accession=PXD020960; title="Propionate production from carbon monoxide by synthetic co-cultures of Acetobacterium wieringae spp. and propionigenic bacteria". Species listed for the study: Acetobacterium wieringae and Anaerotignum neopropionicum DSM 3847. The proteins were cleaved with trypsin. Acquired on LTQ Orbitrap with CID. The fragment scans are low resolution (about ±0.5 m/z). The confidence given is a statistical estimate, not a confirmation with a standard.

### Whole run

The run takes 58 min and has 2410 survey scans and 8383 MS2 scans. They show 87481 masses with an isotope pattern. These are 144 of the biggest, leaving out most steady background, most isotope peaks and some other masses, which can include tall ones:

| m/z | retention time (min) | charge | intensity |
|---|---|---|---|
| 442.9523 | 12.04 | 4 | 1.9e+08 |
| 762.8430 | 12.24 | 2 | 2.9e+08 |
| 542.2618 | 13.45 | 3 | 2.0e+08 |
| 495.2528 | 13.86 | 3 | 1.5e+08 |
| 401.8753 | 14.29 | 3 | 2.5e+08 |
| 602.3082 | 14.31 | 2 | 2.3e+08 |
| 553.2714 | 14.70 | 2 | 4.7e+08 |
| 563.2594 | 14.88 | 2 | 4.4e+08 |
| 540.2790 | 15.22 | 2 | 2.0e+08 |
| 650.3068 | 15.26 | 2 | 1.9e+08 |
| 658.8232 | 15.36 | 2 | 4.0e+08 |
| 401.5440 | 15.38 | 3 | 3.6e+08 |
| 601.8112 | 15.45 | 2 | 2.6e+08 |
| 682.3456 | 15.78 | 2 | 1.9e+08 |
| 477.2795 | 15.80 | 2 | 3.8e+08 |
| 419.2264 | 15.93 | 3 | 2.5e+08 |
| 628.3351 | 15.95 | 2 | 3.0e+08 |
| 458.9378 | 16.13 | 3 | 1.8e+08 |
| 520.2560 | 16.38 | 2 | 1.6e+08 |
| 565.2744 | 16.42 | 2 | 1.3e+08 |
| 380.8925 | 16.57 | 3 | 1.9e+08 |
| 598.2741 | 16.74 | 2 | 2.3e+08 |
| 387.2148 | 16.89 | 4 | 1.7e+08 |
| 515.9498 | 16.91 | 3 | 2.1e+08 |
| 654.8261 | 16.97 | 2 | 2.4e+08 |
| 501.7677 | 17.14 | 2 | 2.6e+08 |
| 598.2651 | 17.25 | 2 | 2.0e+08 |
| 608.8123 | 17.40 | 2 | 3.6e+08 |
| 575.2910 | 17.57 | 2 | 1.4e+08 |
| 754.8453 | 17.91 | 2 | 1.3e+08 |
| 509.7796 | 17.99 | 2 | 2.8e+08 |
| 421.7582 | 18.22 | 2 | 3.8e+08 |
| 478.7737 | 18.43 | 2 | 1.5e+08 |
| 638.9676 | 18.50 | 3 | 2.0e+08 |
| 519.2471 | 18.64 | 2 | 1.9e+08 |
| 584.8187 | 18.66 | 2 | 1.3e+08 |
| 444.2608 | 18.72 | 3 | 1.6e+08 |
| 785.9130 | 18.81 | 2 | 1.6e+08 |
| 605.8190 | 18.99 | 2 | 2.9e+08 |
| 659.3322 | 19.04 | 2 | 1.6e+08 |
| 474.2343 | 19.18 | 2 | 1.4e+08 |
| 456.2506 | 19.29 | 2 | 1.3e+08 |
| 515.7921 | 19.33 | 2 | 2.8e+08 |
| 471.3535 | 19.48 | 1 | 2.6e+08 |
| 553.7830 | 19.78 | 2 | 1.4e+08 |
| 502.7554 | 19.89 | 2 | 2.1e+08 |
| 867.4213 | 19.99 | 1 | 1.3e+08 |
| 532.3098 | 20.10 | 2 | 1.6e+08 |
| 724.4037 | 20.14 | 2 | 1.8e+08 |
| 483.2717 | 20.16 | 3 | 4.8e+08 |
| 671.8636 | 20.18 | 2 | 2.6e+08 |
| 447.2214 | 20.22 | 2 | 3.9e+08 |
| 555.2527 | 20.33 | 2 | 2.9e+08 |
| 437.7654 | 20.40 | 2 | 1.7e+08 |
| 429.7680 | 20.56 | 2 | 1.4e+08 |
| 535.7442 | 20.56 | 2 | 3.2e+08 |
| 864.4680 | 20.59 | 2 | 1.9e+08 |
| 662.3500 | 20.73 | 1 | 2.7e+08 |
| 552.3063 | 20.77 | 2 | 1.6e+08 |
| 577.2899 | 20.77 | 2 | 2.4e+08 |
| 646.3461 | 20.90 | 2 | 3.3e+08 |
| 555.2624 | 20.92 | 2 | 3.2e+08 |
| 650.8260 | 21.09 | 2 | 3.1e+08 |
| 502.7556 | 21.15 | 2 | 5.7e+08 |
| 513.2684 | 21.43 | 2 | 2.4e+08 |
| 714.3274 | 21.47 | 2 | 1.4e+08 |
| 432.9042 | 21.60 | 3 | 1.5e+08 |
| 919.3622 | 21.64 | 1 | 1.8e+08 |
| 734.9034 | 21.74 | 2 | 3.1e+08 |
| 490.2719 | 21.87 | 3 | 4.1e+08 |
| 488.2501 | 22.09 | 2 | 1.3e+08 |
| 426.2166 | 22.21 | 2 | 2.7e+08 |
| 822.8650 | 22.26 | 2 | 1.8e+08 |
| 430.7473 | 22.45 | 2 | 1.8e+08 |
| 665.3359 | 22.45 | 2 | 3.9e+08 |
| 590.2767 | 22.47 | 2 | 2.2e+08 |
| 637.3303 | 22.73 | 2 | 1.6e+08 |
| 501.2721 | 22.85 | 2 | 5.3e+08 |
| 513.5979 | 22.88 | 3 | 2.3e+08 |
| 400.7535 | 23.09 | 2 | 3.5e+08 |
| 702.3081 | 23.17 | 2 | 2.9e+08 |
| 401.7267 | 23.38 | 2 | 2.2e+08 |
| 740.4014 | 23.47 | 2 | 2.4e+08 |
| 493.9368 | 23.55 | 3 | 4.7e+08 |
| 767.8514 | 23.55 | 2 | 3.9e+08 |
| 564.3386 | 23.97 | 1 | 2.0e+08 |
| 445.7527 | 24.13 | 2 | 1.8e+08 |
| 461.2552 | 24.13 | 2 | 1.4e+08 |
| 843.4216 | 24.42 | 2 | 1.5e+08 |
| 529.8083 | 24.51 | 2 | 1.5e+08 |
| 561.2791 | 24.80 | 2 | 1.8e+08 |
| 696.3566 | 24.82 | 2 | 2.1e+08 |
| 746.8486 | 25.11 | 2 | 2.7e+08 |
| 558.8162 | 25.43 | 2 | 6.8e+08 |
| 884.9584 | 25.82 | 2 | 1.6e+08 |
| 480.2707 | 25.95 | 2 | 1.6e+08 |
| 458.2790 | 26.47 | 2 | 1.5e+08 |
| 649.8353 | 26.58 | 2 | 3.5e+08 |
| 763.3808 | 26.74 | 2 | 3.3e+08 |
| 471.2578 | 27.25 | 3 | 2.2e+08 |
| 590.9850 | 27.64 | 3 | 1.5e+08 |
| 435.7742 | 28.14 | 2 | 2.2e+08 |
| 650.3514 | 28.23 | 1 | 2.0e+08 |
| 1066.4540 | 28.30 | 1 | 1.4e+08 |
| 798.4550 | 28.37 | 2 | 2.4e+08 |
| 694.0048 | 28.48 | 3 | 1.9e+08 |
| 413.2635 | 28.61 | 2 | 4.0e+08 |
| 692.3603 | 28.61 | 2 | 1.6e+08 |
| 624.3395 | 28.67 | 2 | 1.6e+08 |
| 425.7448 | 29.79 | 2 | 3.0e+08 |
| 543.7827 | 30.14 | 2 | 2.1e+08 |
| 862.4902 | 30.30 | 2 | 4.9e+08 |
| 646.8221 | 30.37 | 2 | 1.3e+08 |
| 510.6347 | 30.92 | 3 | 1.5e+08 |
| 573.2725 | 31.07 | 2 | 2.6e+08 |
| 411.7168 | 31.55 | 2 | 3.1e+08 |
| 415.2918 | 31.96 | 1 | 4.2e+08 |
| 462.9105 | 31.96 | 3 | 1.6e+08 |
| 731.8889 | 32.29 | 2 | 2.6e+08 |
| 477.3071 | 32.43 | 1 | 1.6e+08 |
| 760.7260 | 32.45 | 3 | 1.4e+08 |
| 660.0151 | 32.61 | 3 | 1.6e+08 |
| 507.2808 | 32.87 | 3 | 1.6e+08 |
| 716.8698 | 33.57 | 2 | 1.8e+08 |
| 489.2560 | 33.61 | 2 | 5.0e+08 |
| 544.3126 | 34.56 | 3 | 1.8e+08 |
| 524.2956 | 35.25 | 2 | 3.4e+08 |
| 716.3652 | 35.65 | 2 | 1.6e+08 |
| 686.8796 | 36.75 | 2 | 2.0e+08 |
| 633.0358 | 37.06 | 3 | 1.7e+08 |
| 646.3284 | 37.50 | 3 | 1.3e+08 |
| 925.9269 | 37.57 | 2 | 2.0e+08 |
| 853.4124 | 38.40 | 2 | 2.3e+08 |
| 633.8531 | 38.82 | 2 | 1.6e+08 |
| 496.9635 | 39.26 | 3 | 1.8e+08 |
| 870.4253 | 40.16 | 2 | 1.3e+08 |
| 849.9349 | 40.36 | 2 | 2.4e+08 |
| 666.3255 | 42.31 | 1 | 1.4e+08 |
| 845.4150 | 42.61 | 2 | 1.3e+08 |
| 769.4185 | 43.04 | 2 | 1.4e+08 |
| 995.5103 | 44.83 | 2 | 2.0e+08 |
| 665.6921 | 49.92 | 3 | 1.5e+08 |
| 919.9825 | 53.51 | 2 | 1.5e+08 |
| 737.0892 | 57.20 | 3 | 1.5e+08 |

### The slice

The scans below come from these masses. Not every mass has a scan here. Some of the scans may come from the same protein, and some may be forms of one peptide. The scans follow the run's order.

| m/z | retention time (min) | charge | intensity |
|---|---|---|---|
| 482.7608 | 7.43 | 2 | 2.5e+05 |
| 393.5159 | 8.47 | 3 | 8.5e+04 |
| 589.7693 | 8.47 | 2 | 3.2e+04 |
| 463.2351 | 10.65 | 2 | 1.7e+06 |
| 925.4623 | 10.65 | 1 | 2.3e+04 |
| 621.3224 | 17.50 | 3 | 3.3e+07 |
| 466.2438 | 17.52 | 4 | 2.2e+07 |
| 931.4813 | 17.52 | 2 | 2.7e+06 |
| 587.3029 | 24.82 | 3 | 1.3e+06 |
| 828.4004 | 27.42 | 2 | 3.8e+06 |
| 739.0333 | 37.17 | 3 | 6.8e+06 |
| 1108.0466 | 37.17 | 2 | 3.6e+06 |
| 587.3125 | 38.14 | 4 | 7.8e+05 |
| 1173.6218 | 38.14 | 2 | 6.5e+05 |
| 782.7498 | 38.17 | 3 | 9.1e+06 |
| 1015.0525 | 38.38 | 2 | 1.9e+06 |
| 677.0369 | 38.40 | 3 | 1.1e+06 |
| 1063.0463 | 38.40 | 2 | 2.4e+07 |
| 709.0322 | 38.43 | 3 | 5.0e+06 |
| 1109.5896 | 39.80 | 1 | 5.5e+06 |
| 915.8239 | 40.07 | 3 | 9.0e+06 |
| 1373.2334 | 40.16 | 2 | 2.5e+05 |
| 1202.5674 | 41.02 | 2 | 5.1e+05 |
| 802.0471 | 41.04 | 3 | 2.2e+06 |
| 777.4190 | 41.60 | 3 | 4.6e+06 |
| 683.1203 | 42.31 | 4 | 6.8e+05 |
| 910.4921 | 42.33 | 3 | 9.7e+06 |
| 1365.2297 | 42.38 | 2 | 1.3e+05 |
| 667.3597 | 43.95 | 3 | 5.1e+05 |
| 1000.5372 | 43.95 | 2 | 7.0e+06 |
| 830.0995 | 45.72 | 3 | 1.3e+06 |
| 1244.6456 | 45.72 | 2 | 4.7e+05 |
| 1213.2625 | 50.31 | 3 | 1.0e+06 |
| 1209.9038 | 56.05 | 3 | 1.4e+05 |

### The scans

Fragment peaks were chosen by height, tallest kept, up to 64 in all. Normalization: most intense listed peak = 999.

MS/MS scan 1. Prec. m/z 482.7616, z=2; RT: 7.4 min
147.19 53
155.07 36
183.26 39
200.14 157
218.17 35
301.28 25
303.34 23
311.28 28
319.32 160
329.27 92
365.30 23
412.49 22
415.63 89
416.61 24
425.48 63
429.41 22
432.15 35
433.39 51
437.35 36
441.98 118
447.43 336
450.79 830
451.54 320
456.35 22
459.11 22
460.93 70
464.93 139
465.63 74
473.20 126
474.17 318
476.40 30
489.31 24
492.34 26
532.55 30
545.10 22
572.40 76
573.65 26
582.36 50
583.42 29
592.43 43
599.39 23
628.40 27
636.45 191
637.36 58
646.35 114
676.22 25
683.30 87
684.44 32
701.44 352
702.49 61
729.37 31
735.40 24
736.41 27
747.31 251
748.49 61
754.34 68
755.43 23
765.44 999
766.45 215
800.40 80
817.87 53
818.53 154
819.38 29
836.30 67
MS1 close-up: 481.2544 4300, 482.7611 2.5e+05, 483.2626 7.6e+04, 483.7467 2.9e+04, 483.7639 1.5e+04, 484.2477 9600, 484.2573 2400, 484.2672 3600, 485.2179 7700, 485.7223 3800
Sequence: AKEM(ox)GITAK
Chance of being right: 99%
Source protein: ABC transporter substrate-binding protein (braC_1, A0A1F2PI97)
Interpreted peaks: 147.19 = y1; 218.17 = y2; 319.32 = y3; 489.31 = y5; 636.45 = y6; 765.44 = y7; 447.43 = y8(2+); 200.14 = b2; 329.27 = b3; 476.40 = b4; 646.35 = b6; 747.31 = b7; 818.53 = b8; 183.26 = b2-17; 311.28 = b3-18; 628.40 = b6-18; 729.37 = b7-18; 800.40 = b8-18; 474.17 = precursor-18(2+); 637.36 = y6+i; 766.45 = y7+i; 819.38 = b8+i

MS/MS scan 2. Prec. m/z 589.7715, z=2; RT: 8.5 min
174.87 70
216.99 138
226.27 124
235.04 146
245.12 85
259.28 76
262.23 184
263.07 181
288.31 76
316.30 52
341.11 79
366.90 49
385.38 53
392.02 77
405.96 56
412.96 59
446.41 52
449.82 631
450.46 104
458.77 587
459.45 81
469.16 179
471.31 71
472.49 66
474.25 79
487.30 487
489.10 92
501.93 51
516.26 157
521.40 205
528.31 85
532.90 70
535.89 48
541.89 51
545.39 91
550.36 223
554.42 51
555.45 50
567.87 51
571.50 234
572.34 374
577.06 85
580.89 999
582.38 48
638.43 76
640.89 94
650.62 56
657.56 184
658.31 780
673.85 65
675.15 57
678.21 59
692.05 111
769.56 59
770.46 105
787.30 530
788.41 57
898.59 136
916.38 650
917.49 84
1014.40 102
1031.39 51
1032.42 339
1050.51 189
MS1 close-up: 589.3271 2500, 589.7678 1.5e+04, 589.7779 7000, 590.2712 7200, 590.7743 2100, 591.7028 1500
Sequence: FDEEGNPKDK
Chance of being right: 99%
Source protein: ABC transporter substrate-binding protein (braC_1, A0A1F2PI97)
Interpreted peaks: 262.23 = y2; 487.30 = y4; 658.31 = y6; 787.30 = y7; 916.38 = y8; 458.77 = y8(2+); 1031.39 = y9; 516.26 = y9(2+); 263.07 = b2; 392.02 = b3; 1032.42 = b9; 469.16 = y4-18; 449.82 = y8-18(2+); 675.15 = b6-17; 235.04 = a2; 245.12 = y2-17 or b2-18; 1014.40 = b9-18 or y9-17; 580.89 = precursor-18(2+); 788.41 = y7+i; 917.49 = y8+i

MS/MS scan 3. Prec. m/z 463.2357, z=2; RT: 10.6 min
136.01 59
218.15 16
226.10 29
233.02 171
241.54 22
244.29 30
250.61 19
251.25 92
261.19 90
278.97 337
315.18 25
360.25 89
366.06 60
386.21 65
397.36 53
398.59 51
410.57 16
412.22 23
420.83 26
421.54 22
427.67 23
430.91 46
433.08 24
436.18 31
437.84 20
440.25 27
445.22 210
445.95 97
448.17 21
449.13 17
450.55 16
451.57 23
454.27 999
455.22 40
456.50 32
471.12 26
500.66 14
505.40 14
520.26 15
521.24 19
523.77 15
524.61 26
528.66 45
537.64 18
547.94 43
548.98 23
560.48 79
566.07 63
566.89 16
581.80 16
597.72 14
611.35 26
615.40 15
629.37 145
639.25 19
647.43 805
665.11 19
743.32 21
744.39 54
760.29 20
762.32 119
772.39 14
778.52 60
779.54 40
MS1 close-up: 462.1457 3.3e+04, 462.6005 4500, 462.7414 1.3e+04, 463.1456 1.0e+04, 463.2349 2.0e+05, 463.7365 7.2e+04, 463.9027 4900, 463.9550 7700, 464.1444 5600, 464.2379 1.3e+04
Sequence: YDSTVVNK
Chance of being right: 99%
Source protein: ABC transporter substrate-binding protein (braC_1, A0A1F2PI97)
Interpreted peaks: 261.19 = y2; 360.25 = y3; 560.48 = y5; 647.43 = y6; 278.97 = b2; 366.06 = b3; 629.37 = y6-18; 744.39 = y7-18; 251.25 = a2; 762.32 = y7 or b7-17; 454.27 = precursor-18(2+)

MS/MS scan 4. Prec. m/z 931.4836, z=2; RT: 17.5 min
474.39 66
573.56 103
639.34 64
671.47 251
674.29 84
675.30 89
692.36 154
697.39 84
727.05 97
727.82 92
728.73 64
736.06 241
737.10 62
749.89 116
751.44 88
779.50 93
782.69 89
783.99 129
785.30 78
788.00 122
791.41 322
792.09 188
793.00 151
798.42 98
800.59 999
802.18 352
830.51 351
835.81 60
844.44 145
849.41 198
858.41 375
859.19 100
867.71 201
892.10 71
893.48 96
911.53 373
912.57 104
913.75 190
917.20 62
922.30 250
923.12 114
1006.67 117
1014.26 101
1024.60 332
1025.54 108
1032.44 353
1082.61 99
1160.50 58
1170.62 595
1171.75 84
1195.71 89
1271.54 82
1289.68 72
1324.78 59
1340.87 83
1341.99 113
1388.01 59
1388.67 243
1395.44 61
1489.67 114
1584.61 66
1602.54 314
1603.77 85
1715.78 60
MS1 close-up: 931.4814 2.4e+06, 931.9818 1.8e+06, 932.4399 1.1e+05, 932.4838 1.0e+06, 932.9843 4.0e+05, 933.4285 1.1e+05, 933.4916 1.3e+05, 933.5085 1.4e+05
Compared with scan 2, the neutral mass is about 683.42 Da heavier. The peaks in common include scan 2's b9. Shifted by that mass, divided by the ion's charge: scan 2's y4 to 1170.62 (y10 here), y6 to 1341.99 (y12 here), y8(2+) to 800.59 (y14(2+) here).
Sequence: FDEEGNPKDKEVTIIK
Chance of being right: 99%
Source protein: ABC transporter substrate-binding protein (braC_1, A0A1F2PI97)
Interpreted peaks: 474.39 = y4; 573.56 = y5; 830.51 = y7; 1170.62 = y10; 1341.99 = y12; 671.47 = y12(2+); 736.06 = y13(2+); 800.59 = y14(2+); 692.36 = b6; 917.20 = b8; 1032.44 = b9; 1160.50 = b10; 1289.68 = b11; 1388.67 = b12; 1489.67 = b13; 1602.54 = b14; 802.18 = b14(2+); 1715.78 = b15; 1324.78 = y12-17; 727.05 = y13-18(2+); 791.41 = y14-18(2+); 674.29 = b6-18; 675.30 = b6-17; 1271.54 = b11-18; 1584.61 = b14-18; 858.41 = y15(2+) or b15(2+); 922.30 = precursor-18(2+); 1171.75 = y10+i

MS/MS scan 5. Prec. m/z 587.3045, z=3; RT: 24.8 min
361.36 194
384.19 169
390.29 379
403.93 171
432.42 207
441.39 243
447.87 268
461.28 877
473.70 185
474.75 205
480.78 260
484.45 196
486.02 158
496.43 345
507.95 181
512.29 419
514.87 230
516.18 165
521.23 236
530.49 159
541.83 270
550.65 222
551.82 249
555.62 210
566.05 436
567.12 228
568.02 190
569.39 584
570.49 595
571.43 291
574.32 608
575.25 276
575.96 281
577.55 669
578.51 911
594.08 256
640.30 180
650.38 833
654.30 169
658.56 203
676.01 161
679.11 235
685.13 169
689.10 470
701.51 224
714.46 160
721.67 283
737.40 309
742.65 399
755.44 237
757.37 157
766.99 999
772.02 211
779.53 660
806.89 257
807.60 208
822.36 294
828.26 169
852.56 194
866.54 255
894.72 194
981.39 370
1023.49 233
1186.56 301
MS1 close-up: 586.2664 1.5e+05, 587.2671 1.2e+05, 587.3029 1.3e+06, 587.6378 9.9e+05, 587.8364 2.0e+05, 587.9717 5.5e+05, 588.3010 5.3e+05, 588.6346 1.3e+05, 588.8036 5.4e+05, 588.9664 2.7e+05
Sequence: NLRPQGLDEYIGQEK
Chance of being right: 99%
Source protein: Holliday junction branch migration complex subunit RuvB (ruvB, A0A1F2PIU0)
Interpreted peaks: 461.28 = y4; 574.32 = y5; 737.40 = y6; 981.39 = y8; 640.30 = y11(2+); 689.10 = y12(2+); 766.99 = y13(2+); 384.19 = b3; 779.53 = b7; 390.29 = b7(2+); 447.87 = b8(2+); 1023.49 = b9; 512.29 = b9(2+); 1186.56 = b10; 594.08 = b10(2+); 650.38 = b11(2+); 679.11 = b12(2+); 742.65 = b13(2+); 807.60 = b14(2+); 866.54 = y7 or a8; 575.25 = y5+i

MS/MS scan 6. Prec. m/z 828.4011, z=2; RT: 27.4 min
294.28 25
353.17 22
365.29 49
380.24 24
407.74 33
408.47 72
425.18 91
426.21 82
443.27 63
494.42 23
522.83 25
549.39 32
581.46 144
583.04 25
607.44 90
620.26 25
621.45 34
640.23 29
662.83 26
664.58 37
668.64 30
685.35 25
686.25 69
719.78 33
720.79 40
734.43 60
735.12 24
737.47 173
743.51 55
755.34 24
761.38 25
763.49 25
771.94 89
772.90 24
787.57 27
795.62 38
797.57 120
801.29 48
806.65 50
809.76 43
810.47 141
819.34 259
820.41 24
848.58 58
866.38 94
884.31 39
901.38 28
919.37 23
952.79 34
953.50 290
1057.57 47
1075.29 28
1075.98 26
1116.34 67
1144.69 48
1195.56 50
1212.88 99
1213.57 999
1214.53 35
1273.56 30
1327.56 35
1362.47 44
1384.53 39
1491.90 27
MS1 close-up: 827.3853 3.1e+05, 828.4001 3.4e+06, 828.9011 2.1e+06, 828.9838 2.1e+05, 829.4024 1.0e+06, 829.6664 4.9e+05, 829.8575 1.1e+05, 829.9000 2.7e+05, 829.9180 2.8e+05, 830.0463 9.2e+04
Sequence: IGTGNPYSEGVSEAFK
Chance of being right: 99%
Source protein: ABC transporter substrate-binding protein (braC_1, A0A1F2PI97)
Interpreted peaks: 294.28 = y2; 365.29 = y3; 494.42 = y4; 581.46 = y5; 737.47 = y7; 866.38 = y8; 953.50 = y9; 1213.57 = y11; 607.44 = y11(2+); 1327.56 = y12; 743.51 = y14(2+); 771.94 = y15(2+); 443.27 = b5; 919.37 = b9; 1195.56 = y11-18; 425.18 = b5-18; 685.35 = b7-18; 901.38 = b9-18; 1057.57 = b11-18; 1144.69 = b12-18; 1273.56 = b13-18; 819.34 = precursor-18(2+); 1214.53 = y11+i

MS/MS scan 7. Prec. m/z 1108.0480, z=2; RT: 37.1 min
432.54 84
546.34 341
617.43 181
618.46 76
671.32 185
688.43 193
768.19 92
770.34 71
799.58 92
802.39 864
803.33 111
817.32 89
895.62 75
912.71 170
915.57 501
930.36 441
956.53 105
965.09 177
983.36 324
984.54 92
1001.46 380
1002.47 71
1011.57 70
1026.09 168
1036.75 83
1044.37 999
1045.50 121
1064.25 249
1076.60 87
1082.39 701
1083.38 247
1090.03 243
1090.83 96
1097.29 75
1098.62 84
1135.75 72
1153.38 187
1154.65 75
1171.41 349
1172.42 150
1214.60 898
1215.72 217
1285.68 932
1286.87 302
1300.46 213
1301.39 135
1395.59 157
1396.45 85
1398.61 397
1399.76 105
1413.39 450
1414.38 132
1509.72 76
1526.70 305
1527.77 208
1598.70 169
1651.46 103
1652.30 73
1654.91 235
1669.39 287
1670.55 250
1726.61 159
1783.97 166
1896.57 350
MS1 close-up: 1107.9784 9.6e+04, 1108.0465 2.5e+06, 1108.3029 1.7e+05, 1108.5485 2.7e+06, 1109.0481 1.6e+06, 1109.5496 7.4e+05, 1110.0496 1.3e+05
Sequence: GSSAEEGAQLAVAEINAAGGIDGK
Chance of being right: 99%
Source protein: ABC transporter substrate-binding protein (braC_1, A0A1F2PI97)
Interpreted peaks: 546.34 = y6; 617.43 = y7; 688.43 = y8; 802.39 = y9; 915.57 = y10; 1044.37 = y11; 1214.60 = y13; 1285.68 = y14; 1398.61 = y15; 1526.70 = y16; 799.58 = y17(2+); 1654.91 = y18; 817.32 = b9; 930.36 = b10; 1001.46 = b11; 1171.41 = b13; 1300.46 = b14; 1413.39 = b15; 1598.70 = b17; 1726.61 = b19; 1097.29 = y12-18; 983.36 = b11-18; 1082.39 = b12-18; 1153.38 = b13-18; 1154.65 = b13-17; 1395.59 = b15-18; 671.32 = b8-18 or y8-17; 1783.97 = y19 or b20; 618.46 = y7+i; 803.33 = y9+i; 984.54 = b11-18+i; 1002.47 = b11+i; 1045.50 = y11+i; 1083.38 = b12-18+i; 1172.42 = b13+i; 1215.72 = y13+i; 1286.87 = y14+i; 1301.39 = b14+i; 1396.45 = b15-18+i; 1399.76 = y15+i; 1414.38 = b15+i

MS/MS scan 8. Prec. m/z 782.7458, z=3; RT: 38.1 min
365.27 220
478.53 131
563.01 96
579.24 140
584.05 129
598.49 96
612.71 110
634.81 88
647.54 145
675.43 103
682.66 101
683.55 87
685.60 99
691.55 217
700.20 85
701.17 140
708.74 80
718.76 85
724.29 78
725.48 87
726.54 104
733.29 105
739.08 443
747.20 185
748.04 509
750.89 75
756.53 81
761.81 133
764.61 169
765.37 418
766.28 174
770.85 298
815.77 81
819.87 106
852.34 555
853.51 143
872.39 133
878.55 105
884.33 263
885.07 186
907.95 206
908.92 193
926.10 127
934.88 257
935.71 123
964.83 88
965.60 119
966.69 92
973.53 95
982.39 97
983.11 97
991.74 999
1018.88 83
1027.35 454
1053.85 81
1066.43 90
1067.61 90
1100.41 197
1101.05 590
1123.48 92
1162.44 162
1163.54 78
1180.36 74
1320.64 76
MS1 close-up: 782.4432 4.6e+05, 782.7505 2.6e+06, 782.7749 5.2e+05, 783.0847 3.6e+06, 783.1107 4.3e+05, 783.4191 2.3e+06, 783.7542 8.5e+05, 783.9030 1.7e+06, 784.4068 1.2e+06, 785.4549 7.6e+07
Sequence: LRDQDGVVAVIGGTLSGETLAM(ox)K
Chance of being right: 99%
Source protein: ABC transporter substrate-binding protein (braC_1, A0A1F2PI97)
Interpreted peaks: 365.27 = y3; 579.24 = y5; 765.37 = y7; 852.34 = y8; 965.60 = y9; 1066.43 = y10; 1123.48 = y11; 1180.36 = y12; 647.54 = y13(2+); 584.05 = b11(2+); 612.71 = b12(2+); 691.55 = b14(2+); 748.04 = b15(2+); 819.87 = b17(2+); 884.33 = b18(2+); 934.88 = b19(2+); 991.74 = b20(2+); 1027.35 = b21(2+); 1101.05 = b22(2+); 724.29 = y15-17(2+); 926.10 = b19-18(2+); 766.28 = y7+i; 853.51 = y8+i; 966.69 = y9+i

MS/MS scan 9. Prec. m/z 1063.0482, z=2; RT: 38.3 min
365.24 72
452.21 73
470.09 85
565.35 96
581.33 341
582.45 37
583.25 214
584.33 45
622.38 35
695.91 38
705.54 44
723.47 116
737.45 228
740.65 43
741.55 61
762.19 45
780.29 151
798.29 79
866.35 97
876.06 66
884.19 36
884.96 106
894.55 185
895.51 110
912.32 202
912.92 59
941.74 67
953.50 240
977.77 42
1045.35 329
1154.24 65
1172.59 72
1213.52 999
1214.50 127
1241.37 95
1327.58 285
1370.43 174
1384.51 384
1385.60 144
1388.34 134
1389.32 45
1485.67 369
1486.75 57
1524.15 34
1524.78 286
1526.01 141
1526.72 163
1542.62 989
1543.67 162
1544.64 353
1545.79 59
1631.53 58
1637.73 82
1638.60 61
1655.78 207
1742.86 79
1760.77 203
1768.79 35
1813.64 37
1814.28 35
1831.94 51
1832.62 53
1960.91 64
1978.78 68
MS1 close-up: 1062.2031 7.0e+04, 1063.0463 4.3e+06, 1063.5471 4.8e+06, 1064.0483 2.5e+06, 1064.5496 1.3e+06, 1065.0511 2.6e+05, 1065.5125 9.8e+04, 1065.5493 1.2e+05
Against scan 6, this peptide measures about 469.29 Da heavier. Recurring here: that scan's y3, y5, y7, y8, y9, y11 and y12. Moved by the same mass: scan 6's b5 to 912.32 (b10 here).
Sequence: TAALLIGTGNPYSEGVSEAFK
Chance of being right: 99%
Source protein: ABC transporter substrate-binding protein (braC_1, A0A1F2PI97)
Interpreted peaks: 365.24 = y3; 581.33 = y5; 737.45 = y7; 866.35 = y8; 953.50 = y9; 1213.52 = y11; 1327.58 = y12; 1384.51 = y13; 1485.67 = y14; 1542.62 = y15; 1655.78 = y16; 1768.79 = y17; 884.96 = y17(2+); 941.74 = y18(2+); 470.09 = b5; 583.25 = b6; 741.55 = b8; 798.29 = b9; 912.32 = b10; 1172.59 = b12; 1544.64 = b16; 1631.53 = b17; 1760.77 = b18; 1831.94 = b19; 1978.78 = b20; 1524.78 = y15-18; 1637.73 = y16-18; 876.06 = y17-18(2+); 452.21 = b5-18; 565.35 = b6-18; 622.38 = b7-18; 723.47 = b8-18; 780.29 = b9-18; 894.55 = b10-18; 1526.72 = b16-18; 1742.86 = b18-18; 1813.64 = b19-18; 1960.91 = b20-18; 582.45 = y5+i; 584.33 = b6+i; 1214.50 = y11+i; 1385.60 = y13+i; 1486.75 = y14+i; 1543.67 = y15+i; 1545.79 = b16+i; 1638.60 = y16-18+i

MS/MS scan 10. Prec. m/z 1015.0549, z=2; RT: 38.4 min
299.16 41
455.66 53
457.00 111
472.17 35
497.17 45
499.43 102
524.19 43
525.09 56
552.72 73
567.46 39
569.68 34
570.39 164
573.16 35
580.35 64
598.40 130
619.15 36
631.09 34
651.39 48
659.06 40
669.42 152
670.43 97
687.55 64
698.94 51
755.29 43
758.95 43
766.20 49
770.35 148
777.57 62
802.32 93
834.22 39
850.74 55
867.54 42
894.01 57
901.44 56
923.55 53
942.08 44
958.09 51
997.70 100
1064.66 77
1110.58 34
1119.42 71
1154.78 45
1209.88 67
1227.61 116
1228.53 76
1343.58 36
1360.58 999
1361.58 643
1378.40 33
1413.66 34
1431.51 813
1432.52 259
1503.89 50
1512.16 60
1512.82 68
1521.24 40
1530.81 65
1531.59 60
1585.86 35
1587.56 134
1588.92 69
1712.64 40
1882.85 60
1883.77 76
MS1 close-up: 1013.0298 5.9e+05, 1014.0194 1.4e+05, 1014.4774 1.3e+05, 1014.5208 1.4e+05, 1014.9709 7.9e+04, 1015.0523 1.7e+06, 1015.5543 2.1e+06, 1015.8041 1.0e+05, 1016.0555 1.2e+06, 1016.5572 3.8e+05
Sequence: VAAEAGVAPQAYVDGIVTGIK
Chance of being right: 99%
Source protein: Methionine--tRNA ligase (metG, A0A5D0WSS3)
Interpreted peaks: 687.55 = y7; 802.32 = y8; 901.44 = y9; 1064.66 = y10; 1360.58 = y13; 1431.51 = y14; 1530.81 = y15; 1587.56 = y16; 598.40 = b7; 669.42 = b8; 1227.61 = b13; 1882.85 = b20; 299.16 = y3-18; 1343.58 = y13-17; 1413.66 = y14-18; 580.35 = b7-18; 651.39 = b8-18; 1110.58 = b12-18; 570.39 = a7; 499.43 = b6 or y5-18; 1228.53 = b13+i; 1361.58 = y13+i; 1432.52 = y14+i; 1883.77 = b20+i

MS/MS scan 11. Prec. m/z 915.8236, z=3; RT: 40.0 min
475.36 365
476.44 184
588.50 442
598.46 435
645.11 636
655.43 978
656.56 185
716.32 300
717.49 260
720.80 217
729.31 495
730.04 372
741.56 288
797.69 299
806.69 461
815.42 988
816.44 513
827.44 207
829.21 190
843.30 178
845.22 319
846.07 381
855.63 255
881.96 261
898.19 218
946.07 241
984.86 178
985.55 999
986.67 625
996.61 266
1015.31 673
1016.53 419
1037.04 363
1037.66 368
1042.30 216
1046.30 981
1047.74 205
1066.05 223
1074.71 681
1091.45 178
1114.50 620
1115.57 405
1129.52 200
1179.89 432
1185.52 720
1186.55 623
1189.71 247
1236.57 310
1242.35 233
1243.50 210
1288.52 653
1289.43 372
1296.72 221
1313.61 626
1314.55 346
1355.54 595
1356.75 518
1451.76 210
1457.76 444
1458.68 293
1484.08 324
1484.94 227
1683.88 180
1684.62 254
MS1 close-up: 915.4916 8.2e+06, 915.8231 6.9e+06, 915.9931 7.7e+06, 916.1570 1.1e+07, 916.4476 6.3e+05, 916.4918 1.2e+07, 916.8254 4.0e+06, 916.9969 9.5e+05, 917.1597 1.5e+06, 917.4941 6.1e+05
Sequence: IKEM(ox)NPDVVFVPDYVQTVGPILQK
Chance of being right: 99%
Source protein: ABC transporter substrate-binding protein (braC_1, A0A1F2PI97)
Interpreted peaks: 598.46 = y5; 655.43 = y6; 855.63 = y8; 1457.76 = y13; 1114.50 = y20(2+); 1288.52 = b11; 881.96 = b15(2+); 946.07 = b16(2+); 996.61 = b17(2+); 1046.30 = b18(2+); 1074.71 = b19(2+); 1179.89 = b21(2+); 1236.57 = b22(2+); 1037.04 = b18-18(2+); 729.31 = b6 or y13(2+); 656.56 = y6+i; 1289.43 = b11+i; 1458.68 = y13+i

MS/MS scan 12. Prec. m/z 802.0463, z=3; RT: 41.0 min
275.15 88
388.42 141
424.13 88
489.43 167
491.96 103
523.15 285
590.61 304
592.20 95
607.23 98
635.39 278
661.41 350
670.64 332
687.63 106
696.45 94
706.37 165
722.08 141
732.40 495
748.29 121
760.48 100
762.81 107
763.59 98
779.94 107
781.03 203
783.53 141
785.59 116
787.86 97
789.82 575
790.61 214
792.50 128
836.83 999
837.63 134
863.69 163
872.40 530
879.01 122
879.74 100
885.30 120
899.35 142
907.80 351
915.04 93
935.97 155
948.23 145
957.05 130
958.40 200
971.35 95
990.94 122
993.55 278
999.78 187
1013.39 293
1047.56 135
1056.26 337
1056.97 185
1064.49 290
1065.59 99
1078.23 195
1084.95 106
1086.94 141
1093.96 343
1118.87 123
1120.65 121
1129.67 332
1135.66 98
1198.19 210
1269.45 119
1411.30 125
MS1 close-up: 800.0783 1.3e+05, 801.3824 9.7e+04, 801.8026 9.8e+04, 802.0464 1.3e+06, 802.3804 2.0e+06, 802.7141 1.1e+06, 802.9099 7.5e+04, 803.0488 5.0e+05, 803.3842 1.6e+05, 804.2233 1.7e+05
Sequence: AC(cam)FLDDYQGQAAANFAATTLGAK
Chance of being right: 99%
Source protein: ABC transporter substrate-binding protein (braC_1, A0A1F2PI97)
Interpreted peaks: 275.15 = y3; 388.42 = y4; 489.43 = y5; 590.61 = y6; 661.41 = y7; 732.40 = y8; 879.74 = y9; 993.55 = y10; 1064.49 = y11; 1135.66 = y12; 696.45 = y15(2+); 760.48 = y16(2+); 957.05 = y19(2+); 1086.94 = y21(2+); 607.23 = b5; 885.30 = b7; 1013.39 = b8; 1269.45 = b11; 635.39 = b11(2+); 670.64 = b12(2+); 706.37 = b13(2+); 836.83 = b15(2+); 872.40 = b16(2+); 907.80 = b17(2+); 958.40 = b18(2+); 1093.96 = b21(2+); 1129.67 = b22(2+); 1084.95 = b21-18(2+); 1120.65 = b22-18(2+)

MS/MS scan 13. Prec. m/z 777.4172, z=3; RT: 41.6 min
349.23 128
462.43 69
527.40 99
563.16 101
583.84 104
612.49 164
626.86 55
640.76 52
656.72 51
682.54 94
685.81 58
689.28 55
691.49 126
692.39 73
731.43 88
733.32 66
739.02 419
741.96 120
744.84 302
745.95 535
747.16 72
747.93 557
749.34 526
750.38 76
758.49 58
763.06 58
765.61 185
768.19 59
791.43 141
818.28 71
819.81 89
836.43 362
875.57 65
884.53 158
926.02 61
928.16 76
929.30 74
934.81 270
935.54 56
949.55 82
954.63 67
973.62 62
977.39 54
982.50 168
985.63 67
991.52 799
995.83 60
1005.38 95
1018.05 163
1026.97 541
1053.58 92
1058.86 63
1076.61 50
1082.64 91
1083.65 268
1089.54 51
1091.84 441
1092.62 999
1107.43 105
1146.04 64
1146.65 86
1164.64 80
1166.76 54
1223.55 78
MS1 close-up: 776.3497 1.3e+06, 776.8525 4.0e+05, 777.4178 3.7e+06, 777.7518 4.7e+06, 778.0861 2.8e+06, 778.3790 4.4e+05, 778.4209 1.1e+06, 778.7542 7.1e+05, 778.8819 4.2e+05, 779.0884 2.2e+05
Compared with scan 8, this peptide measures about 15.99 Da lighter. Recurring here: scan 8's b12(2+), b14(2+), b15(2+), b17(2+), b18(2+), b19(2+), b20(2+) and b21(2+). Moved by the same mass, divided by the ion's charge: that scan's b22(2+) to 1092.62, y3 to 349.23, y5 to 563.16, y7 to 749.34, y8 to 836.43.
Sequence: LRDQDGVVAVIGGTLSGETLAMK
Chance of being right: 99%
Source protein: ABC transporter substrate-binding protein (braC_1, A0A1F2PI97)
Interpreted peaks: 349.23 = y3; 462.43 = y4; 563.16 = y5; 749.34 = y7; 836.43 = y8; 949.55 = y9; 1107.43 = y11; 1164.64 = y12; 973.62 = y20(2+); 954.63 = b9; 1053.58 = b10; 527.40 = b10(2+); 1166.76 = b11; 583.84 = b11(2+); 1223.55 = b12; 612.49 = b12(2+); 640.76 = b13(2+); 691.49 = b14(2+); 747.93 = b15(2+); 791.43 = b16(2+); 819.81 = b17(2+); 884.53 = b18(2+); 934.81 = b19(2+); 991.52 = b20(2+); 1026.97 = b21(2+); 1092.62 = b22(2+); 731.43 = y7-18; 818.28 = y8-18; 1089.54 = y11-18; 682.54 = b14-18(2+); 739.02 = b15-18(2+); 982.50 = b20-18(2+); 1018.05 = b21-18(2+); 1083.65 = b22-18(2+); 750.38 = y7+i

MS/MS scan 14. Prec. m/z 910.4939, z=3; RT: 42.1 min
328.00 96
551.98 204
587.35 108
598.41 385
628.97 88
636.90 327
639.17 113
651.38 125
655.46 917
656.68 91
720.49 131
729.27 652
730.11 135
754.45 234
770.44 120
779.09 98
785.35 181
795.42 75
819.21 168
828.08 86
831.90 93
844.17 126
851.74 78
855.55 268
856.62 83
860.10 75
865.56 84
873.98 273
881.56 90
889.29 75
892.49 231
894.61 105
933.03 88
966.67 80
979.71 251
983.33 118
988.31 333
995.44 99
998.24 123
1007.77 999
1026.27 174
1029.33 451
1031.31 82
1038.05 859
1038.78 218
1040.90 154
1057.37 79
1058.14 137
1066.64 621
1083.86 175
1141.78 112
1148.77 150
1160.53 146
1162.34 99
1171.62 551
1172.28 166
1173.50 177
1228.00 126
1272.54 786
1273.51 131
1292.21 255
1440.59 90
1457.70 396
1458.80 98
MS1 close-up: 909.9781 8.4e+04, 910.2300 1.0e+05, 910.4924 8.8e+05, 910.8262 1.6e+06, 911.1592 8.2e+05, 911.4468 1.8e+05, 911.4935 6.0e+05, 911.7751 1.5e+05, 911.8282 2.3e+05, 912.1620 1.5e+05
Relative to scan 11, this peptide measures about 15.99 Da lighter. Shared peaks include that scan's y5, y6, y8 and y13. Shifted by that mass, divided by the ion's charge: scan 11's b11 to 1272.54, b15(2+) to 873.98, b17(2+) to 988.31, b18(2+) to 1038.05, b19(2+) to 1066.64.
Sequence: IKEMNPDVVFVPDYVQTVGPILQK
Chance of being right: 99%
Source protein: ABC transporter substrate-binding protein (braC_1, A0A1F2PI97)
Interpreted peaks: 598.41 = y5; 655.46 = y6; 754.45 = y7; 855.55 = y8; 983.33 = y9; 1457.70 = y13; 729.27 = y13(2+); 779.09 = y14(2+); 1173.50 = b10; 587.35 = b10(2+); 1272.54 = b11; 636.90 = b11(2+); 873.98 = b15(2+); 988.31 = b17(2+); 1038.05 = b18(2+); 1066.64 = b19(2+); 1171.62 = b21(2+); 1228.00 = b22(2+); 1292.21 = b23(2+); 720.49 = y13-18(2+); 856.62 = y8+i; 1273.51 = b11+i; 1458.80 = y13+i

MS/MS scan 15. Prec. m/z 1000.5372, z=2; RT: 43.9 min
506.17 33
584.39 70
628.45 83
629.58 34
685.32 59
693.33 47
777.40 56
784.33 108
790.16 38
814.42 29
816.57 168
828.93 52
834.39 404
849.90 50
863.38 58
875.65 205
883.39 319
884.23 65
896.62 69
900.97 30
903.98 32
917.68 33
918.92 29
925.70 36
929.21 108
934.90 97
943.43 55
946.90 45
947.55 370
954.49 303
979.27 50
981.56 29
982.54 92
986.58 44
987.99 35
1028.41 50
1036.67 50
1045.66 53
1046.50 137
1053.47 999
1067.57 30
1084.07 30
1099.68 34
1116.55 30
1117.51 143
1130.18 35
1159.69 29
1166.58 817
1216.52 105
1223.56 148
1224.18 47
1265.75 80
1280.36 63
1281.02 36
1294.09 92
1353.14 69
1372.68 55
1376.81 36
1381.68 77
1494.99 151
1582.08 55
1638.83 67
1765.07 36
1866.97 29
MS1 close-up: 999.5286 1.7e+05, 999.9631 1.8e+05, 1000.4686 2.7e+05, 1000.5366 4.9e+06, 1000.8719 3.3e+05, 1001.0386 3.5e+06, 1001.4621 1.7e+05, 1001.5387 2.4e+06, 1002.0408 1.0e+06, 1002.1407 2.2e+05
Against scan 13, the neutral mass is about 330.17 Da lighter. Recurring here: that scan's b9, b10, b11 and b12. Shifted by that mass: scan 13's y8 to 506.17 (y5 here), y11 to 777.40 (y8 here), y12 to 834.39 (y9 here).
Sequence: LRDQDGVVAVIGGTLSGETL
Chance of being right: 99%
Source protein: ABC transporter substrate-binding protein (braC_1, A0A1F2PI97)
Interpreted peaks: 506.17 = y5; 777.40 = y8; 834.39 = y9; 947.55 = y10; 1046.50 = y11; 1117.51 = y12; 1216.52 = y13; 1372.68 = y15; 685.32 = b6; 784.33 = b7; 883.39 = b8; 954.49 = b9; 1053.47 = b10; 1166.58 = b11; 1223.56 = b12; 1381.68 = b14; 1638.83 = b17; 1028.41 = y11-18; 1099.68 = y12-18; 934.90 = b19(2+) or y19-18(2+); 884.23 = b8+i

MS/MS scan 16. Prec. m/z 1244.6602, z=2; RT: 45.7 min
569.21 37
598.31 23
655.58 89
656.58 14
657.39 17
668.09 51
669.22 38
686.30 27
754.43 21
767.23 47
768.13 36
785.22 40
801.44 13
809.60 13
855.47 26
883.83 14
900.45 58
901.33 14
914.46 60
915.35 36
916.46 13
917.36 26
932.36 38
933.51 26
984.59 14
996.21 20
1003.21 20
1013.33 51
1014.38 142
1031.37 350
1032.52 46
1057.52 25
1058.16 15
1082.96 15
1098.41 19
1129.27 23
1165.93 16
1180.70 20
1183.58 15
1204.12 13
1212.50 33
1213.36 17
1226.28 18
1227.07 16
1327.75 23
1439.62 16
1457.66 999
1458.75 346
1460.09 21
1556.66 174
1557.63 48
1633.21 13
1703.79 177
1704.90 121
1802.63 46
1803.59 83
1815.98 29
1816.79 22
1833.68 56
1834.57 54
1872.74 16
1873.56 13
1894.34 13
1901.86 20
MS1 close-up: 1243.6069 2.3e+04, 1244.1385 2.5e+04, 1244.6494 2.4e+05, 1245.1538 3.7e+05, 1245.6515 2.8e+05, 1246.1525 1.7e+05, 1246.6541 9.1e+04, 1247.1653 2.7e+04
Against scan 14, the neutral mass is about 241.15 Da lighter. Shared peaks include that scan's y5, y6, y7, y8 and y13. Moved by the same mass: scan 14's b10 to 932.36 (b8 here), b11 to 1031.37 (b9 here).
Sequence: EMNPDVVFVPDYVQTVGPILQK
Chance of being right: 90%
Source protein: ABC transporter substrate-binding protein (braC_1, A0A1F2PI97)
Interpreted peaks: 598.31 = y5; 655.58 = y6; 754.43 = y7; 855.47 = y8; 1457.66 = y13; 1556.66 = y14; 1703.79 = y15; 1901.86 = y17; 1057.52 = y19(2+); 686.30 = b6; 785.22 = b7; 932.36 = b8; 1031.37 = b9; 1833.68 = b16; 569.21 = b5-18; 668.09 = b6-18; 767.23 = b7-18; 914.46 = b8-18; 1013.33 = b9-18; 1014.38 = b9-17; 656.58 = y6+i; 933.51 = b8+i; 1032.52 = b9+i; 1458.75 = y13+i; 1557.63 = y14+i; 1704.90 = y15+i; 1834.57 = b16+i

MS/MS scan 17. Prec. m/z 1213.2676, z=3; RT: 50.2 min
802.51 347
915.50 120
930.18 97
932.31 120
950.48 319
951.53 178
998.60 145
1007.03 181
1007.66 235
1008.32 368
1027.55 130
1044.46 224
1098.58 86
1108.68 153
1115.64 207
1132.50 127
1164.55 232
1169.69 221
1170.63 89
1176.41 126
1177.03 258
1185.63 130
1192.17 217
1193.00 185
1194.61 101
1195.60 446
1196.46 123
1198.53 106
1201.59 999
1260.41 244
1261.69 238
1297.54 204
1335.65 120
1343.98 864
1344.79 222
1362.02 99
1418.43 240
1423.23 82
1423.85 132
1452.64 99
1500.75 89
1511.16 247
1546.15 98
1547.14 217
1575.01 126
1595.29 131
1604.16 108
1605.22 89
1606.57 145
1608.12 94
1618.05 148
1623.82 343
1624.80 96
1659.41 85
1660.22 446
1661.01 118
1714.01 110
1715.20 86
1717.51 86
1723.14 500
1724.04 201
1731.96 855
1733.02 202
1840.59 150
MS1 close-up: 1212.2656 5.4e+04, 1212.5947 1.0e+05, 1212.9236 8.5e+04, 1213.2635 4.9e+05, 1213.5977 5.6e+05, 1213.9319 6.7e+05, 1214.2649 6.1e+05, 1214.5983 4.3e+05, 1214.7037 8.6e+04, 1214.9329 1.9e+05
Relative to scan 7, this peptide measures about 1422.70 Da heavier. The peaks in common include scan 7's y9, y10 and y11.
Sequence: LGFIGPM(ox)TGDAAIYGSSAEEGAQLAVAEINAAGGIDGK
Chance of being right: 60%
Source protein: ABC transporter substrate-binding protein (braC_1, A0A1F2PI97), if the peptide is right
Interpreted peaks: 802.51 = y9; 915.50 = y10; 1044.46 = y11; 1115.64 = y12; 1423.85 = b14; 1177.03 = b24(2+); 1297.54 = b27(2+); 1362.02 = b28(2+); 1511.16 = b31(2+); 1547.14 = b32(2+); 1660.22 = b35(2+); 1098.58 = y12-17; 1604.16 = y34(2+) or b34(2+)

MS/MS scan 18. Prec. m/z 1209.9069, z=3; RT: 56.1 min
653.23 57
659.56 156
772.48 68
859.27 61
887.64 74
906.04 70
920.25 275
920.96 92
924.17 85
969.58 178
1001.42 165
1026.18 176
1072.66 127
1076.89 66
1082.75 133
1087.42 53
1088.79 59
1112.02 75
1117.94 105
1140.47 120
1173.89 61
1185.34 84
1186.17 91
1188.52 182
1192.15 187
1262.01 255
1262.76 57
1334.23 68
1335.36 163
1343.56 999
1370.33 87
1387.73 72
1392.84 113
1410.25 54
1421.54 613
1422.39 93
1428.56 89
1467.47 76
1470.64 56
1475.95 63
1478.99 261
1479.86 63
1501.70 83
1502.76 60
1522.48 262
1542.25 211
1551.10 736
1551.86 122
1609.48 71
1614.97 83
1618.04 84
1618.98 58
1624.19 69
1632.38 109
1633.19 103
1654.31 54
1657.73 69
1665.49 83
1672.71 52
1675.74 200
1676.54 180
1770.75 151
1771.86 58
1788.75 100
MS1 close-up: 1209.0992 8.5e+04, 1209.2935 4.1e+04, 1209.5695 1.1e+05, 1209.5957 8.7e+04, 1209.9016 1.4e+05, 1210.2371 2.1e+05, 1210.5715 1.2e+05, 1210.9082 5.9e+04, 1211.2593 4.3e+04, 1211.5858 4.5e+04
Sequence: EM(ox)SYGSDGVYNEDLLVSHINSDLANDLGNLLSR at M+1
Chance of being right: 95%
Source protein: Methionine--tRNA ligase (metG, A0A5D0WSS3)
Interpreted peaks: 659.56 = y6; 772.48 = y7; 887.64 = y8; 1001.42 = y9; 1072.66 = y10; 1387.73 = y13; 1501.70 = y14; 1614.97 = y15; 920.25 = y17(2+); 969.58 = y18(2+); 1026.18 = y19(2+); 1082.75 = y20(2+); 1140.47 = y21(2+); 1262.01 = y23(2+); 1343.56 = y24(2+); 1392.84 = y25(2+); 1421.54 = y26(2+); 1478.99 = y27(2+); 1522.48 = y28(2+); 1551.10 = y29(2+); 1632.38 = y30(2+); 1088.79 = y30(3+); 1675.74 = y31(2+); 1117.94 = y31(3+); 1788.75 = b16; 1428.56 = b26(2+); 1334.23 = y24-18(2+); 653.23 = b6-18; 1087.42 = b10-18; 1672.71 = b15-17; 1770.75 = b16-18; 1475.95 = b27-18(2+); 1618.04 = b30-18(2+); 1502.76 = y14+i; 1771.86 = b16-18+i

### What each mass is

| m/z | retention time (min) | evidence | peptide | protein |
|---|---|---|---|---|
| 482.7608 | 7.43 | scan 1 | AKEM(ox)GITAK | ABC transporter substrate-binding protein (A0A1F2PI97) |
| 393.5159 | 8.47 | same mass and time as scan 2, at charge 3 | FDEEGNPKDK | ABC transporter substrate-binding protein (A0A1F2PI97) |
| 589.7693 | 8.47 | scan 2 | FDEEGNPKDK | ABC transporter substrate-binding protein (A0A1F2PI97) |
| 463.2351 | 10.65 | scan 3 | YDSTVVNK | ABC transporter substrate-binding protein (A0A1F2PI97) |
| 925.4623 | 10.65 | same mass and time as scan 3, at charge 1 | YDSTVVNK | ABC transporter substrate-binding protein (A0A1F2PI97) |
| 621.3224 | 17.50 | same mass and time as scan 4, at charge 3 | FDEEGNPKDKEVTIIK | ABC transporter substrate-binding protein (A0A1F2PI97) |
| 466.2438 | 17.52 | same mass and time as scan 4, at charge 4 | FDEEGNPKDKEVTIIK | ABC transporter substrate-binding protein (A0A1F2PI97) |
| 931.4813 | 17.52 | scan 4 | FDEEGNPKDKEVTIIK | ABC transporter substrate-binding protein (A0A1F2PI97) |
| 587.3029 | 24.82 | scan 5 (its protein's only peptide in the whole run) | NLRPQGLDEYIGQEK | ruvB (rests on one peptide) |
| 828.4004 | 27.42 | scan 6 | IGTGNPYSEGVSEAFK | ABC transporter substrate-binding protein (A0A1F2PI97) |
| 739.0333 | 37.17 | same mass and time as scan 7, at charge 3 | GSSAEEGAQLAVAEINAAGGIDGK | ABC transporter substrate-binding protein (A0A1F2PI97) |
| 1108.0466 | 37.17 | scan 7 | GSSAEEGAQLAVAEINAAGGIDGK | ABC transporter substrate-binding protein (A0A1F2PI97) |
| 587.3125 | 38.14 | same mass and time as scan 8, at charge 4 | LRDQDGVVAVIGGTLSGETLAM(ox)K | ABC transporter substrate-binding protein (A0A1F2PI97) |
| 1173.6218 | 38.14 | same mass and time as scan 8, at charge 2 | LRDQDGVVAVIGGTLSGETLAM(ox)K | ABC transporter substrate-binding protein (A0A1F2PI97) |
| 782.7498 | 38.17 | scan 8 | LRDQDGVVAVIGGTLSGETLAM(ox)K | ABC transporter substrate-binding protein (A0A1F2PI97) |
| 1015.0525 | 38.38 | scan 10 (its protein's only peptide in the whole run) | VAAEAGVAPQAYVDGIVTGIK | metG (rests on one peptide) |
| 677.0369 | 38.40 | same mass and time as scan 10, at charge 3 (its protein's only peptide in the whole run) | VAAEAGVAPQAYVDGIVTGIK | metG (rests on one peptide) |
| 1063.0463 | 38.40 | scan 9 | TAALLIGTGNPYSEGVSEAFK | ABC transporter substrate-binding protein (A0A1F2PI97) |
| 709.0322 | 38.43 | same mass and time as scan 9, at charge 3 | TAALLIGTGNPYSEGVSEAFK | ABC transporter substrate-binding protein (A0A1F2PI97) |
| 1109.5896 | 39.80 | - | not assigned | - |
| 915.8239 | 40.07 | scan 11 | IKEM(ox)NPDVVFVPDYVQTVGPILQK | ABC transporter substrate-binding protein (A0A1F2PI97) |
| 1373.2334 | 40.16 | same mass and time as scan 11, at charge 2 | IKEM(ox)NPDVVFVPDYVQTVGPILQK | ABC transporter substrate-binding protein (A0A1F2PI97) |
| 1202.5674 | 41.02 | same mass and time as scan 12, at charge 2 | AC(cam)FLDDYQGQAAANFAATTLGAK | ABC transporter substrate-binding protein (A0A1F2PI97) |
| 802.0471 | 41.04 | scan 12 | AC(cam)FLDDYQGQAAANFAATTLGAK | ABC transporter substrate-binding protein (A0A1F2PI97) |
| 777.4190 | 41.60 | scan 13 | LRDQDGVVAVIGGTLSGETLAMK | ABC transporter substrate-binding protein (A0A1F2PI97) |
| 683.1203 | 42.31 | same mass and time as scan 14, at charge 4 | IKEMNPDVVFVPDYVQTVGPILQK | ABC transporter substrate-binding protein (A0A1F2PI97) |
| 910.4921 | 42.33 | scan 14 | IKEMNPDVVFVPDYVQTVGPILQK | ABC transporter substrate-binding protein (A0A1F2PI97) |
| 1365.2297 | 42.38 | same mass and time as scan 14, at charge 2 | IKEMNPDVVFVPDYVQTVGPILQK | ABC transporter substrate-binding protein (A0A1F2PI97) |
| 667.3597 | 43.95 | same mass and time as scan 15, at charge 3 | LRDQDGVVAVIGGTLSGETL | ABC transporter substrate-binding protein (A0A1F2PI97) |
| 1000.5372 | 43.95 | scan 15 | LRDQDGVVAVIGGTLSGETL | ABC transporter substrate-binding protein (A0A1F2PI97) |
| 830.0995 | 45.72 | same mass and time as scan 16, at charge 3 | EMNPDVVFVPDYVQTVGPILQK | ABC transporter substrate-binding protein (A0A1F2PI97) |
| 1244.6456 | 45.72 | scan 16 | EMNPDVVFVPDYVQTVGPILQK | ABC transporter substrate-binding protein (A0A1F2PI97) |
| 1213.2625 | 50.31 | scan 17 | LGFIGPM(ox)TGDAAIYGSSAEEGAQLAVAEINAAGGIDGK (uncertain) | ABC transporter substrate-binding protein (A0A1F2PI97), if the peptide is right |
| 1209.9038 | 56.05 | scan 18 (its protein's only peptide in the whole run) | EM(ox)SYGSDGVYNEDLLVSHINSDLANDLGNLLSR at M+1 | metG (rests on one peptide) |

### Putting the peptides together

- Scans 1, 2, 3, 4, 6, 7, 8, 9, 11, 12, 13, 14, 15 and 16: 12 peptides of ABC transporter substrate-binding protein (braC_1, A0A1F2PI97). These scans cover residues 50-73, 96-118, 148-191, 221-253, 351-366 and 374-381 of its 381 residues. Scan 17 may belong here too.
- Scans 10 and 18: 2 peptides of Methionine--tRNA ligase (metG, A0A5D0WSS3). These scans cover residues 66-86 and 334-366 of its 655 residues.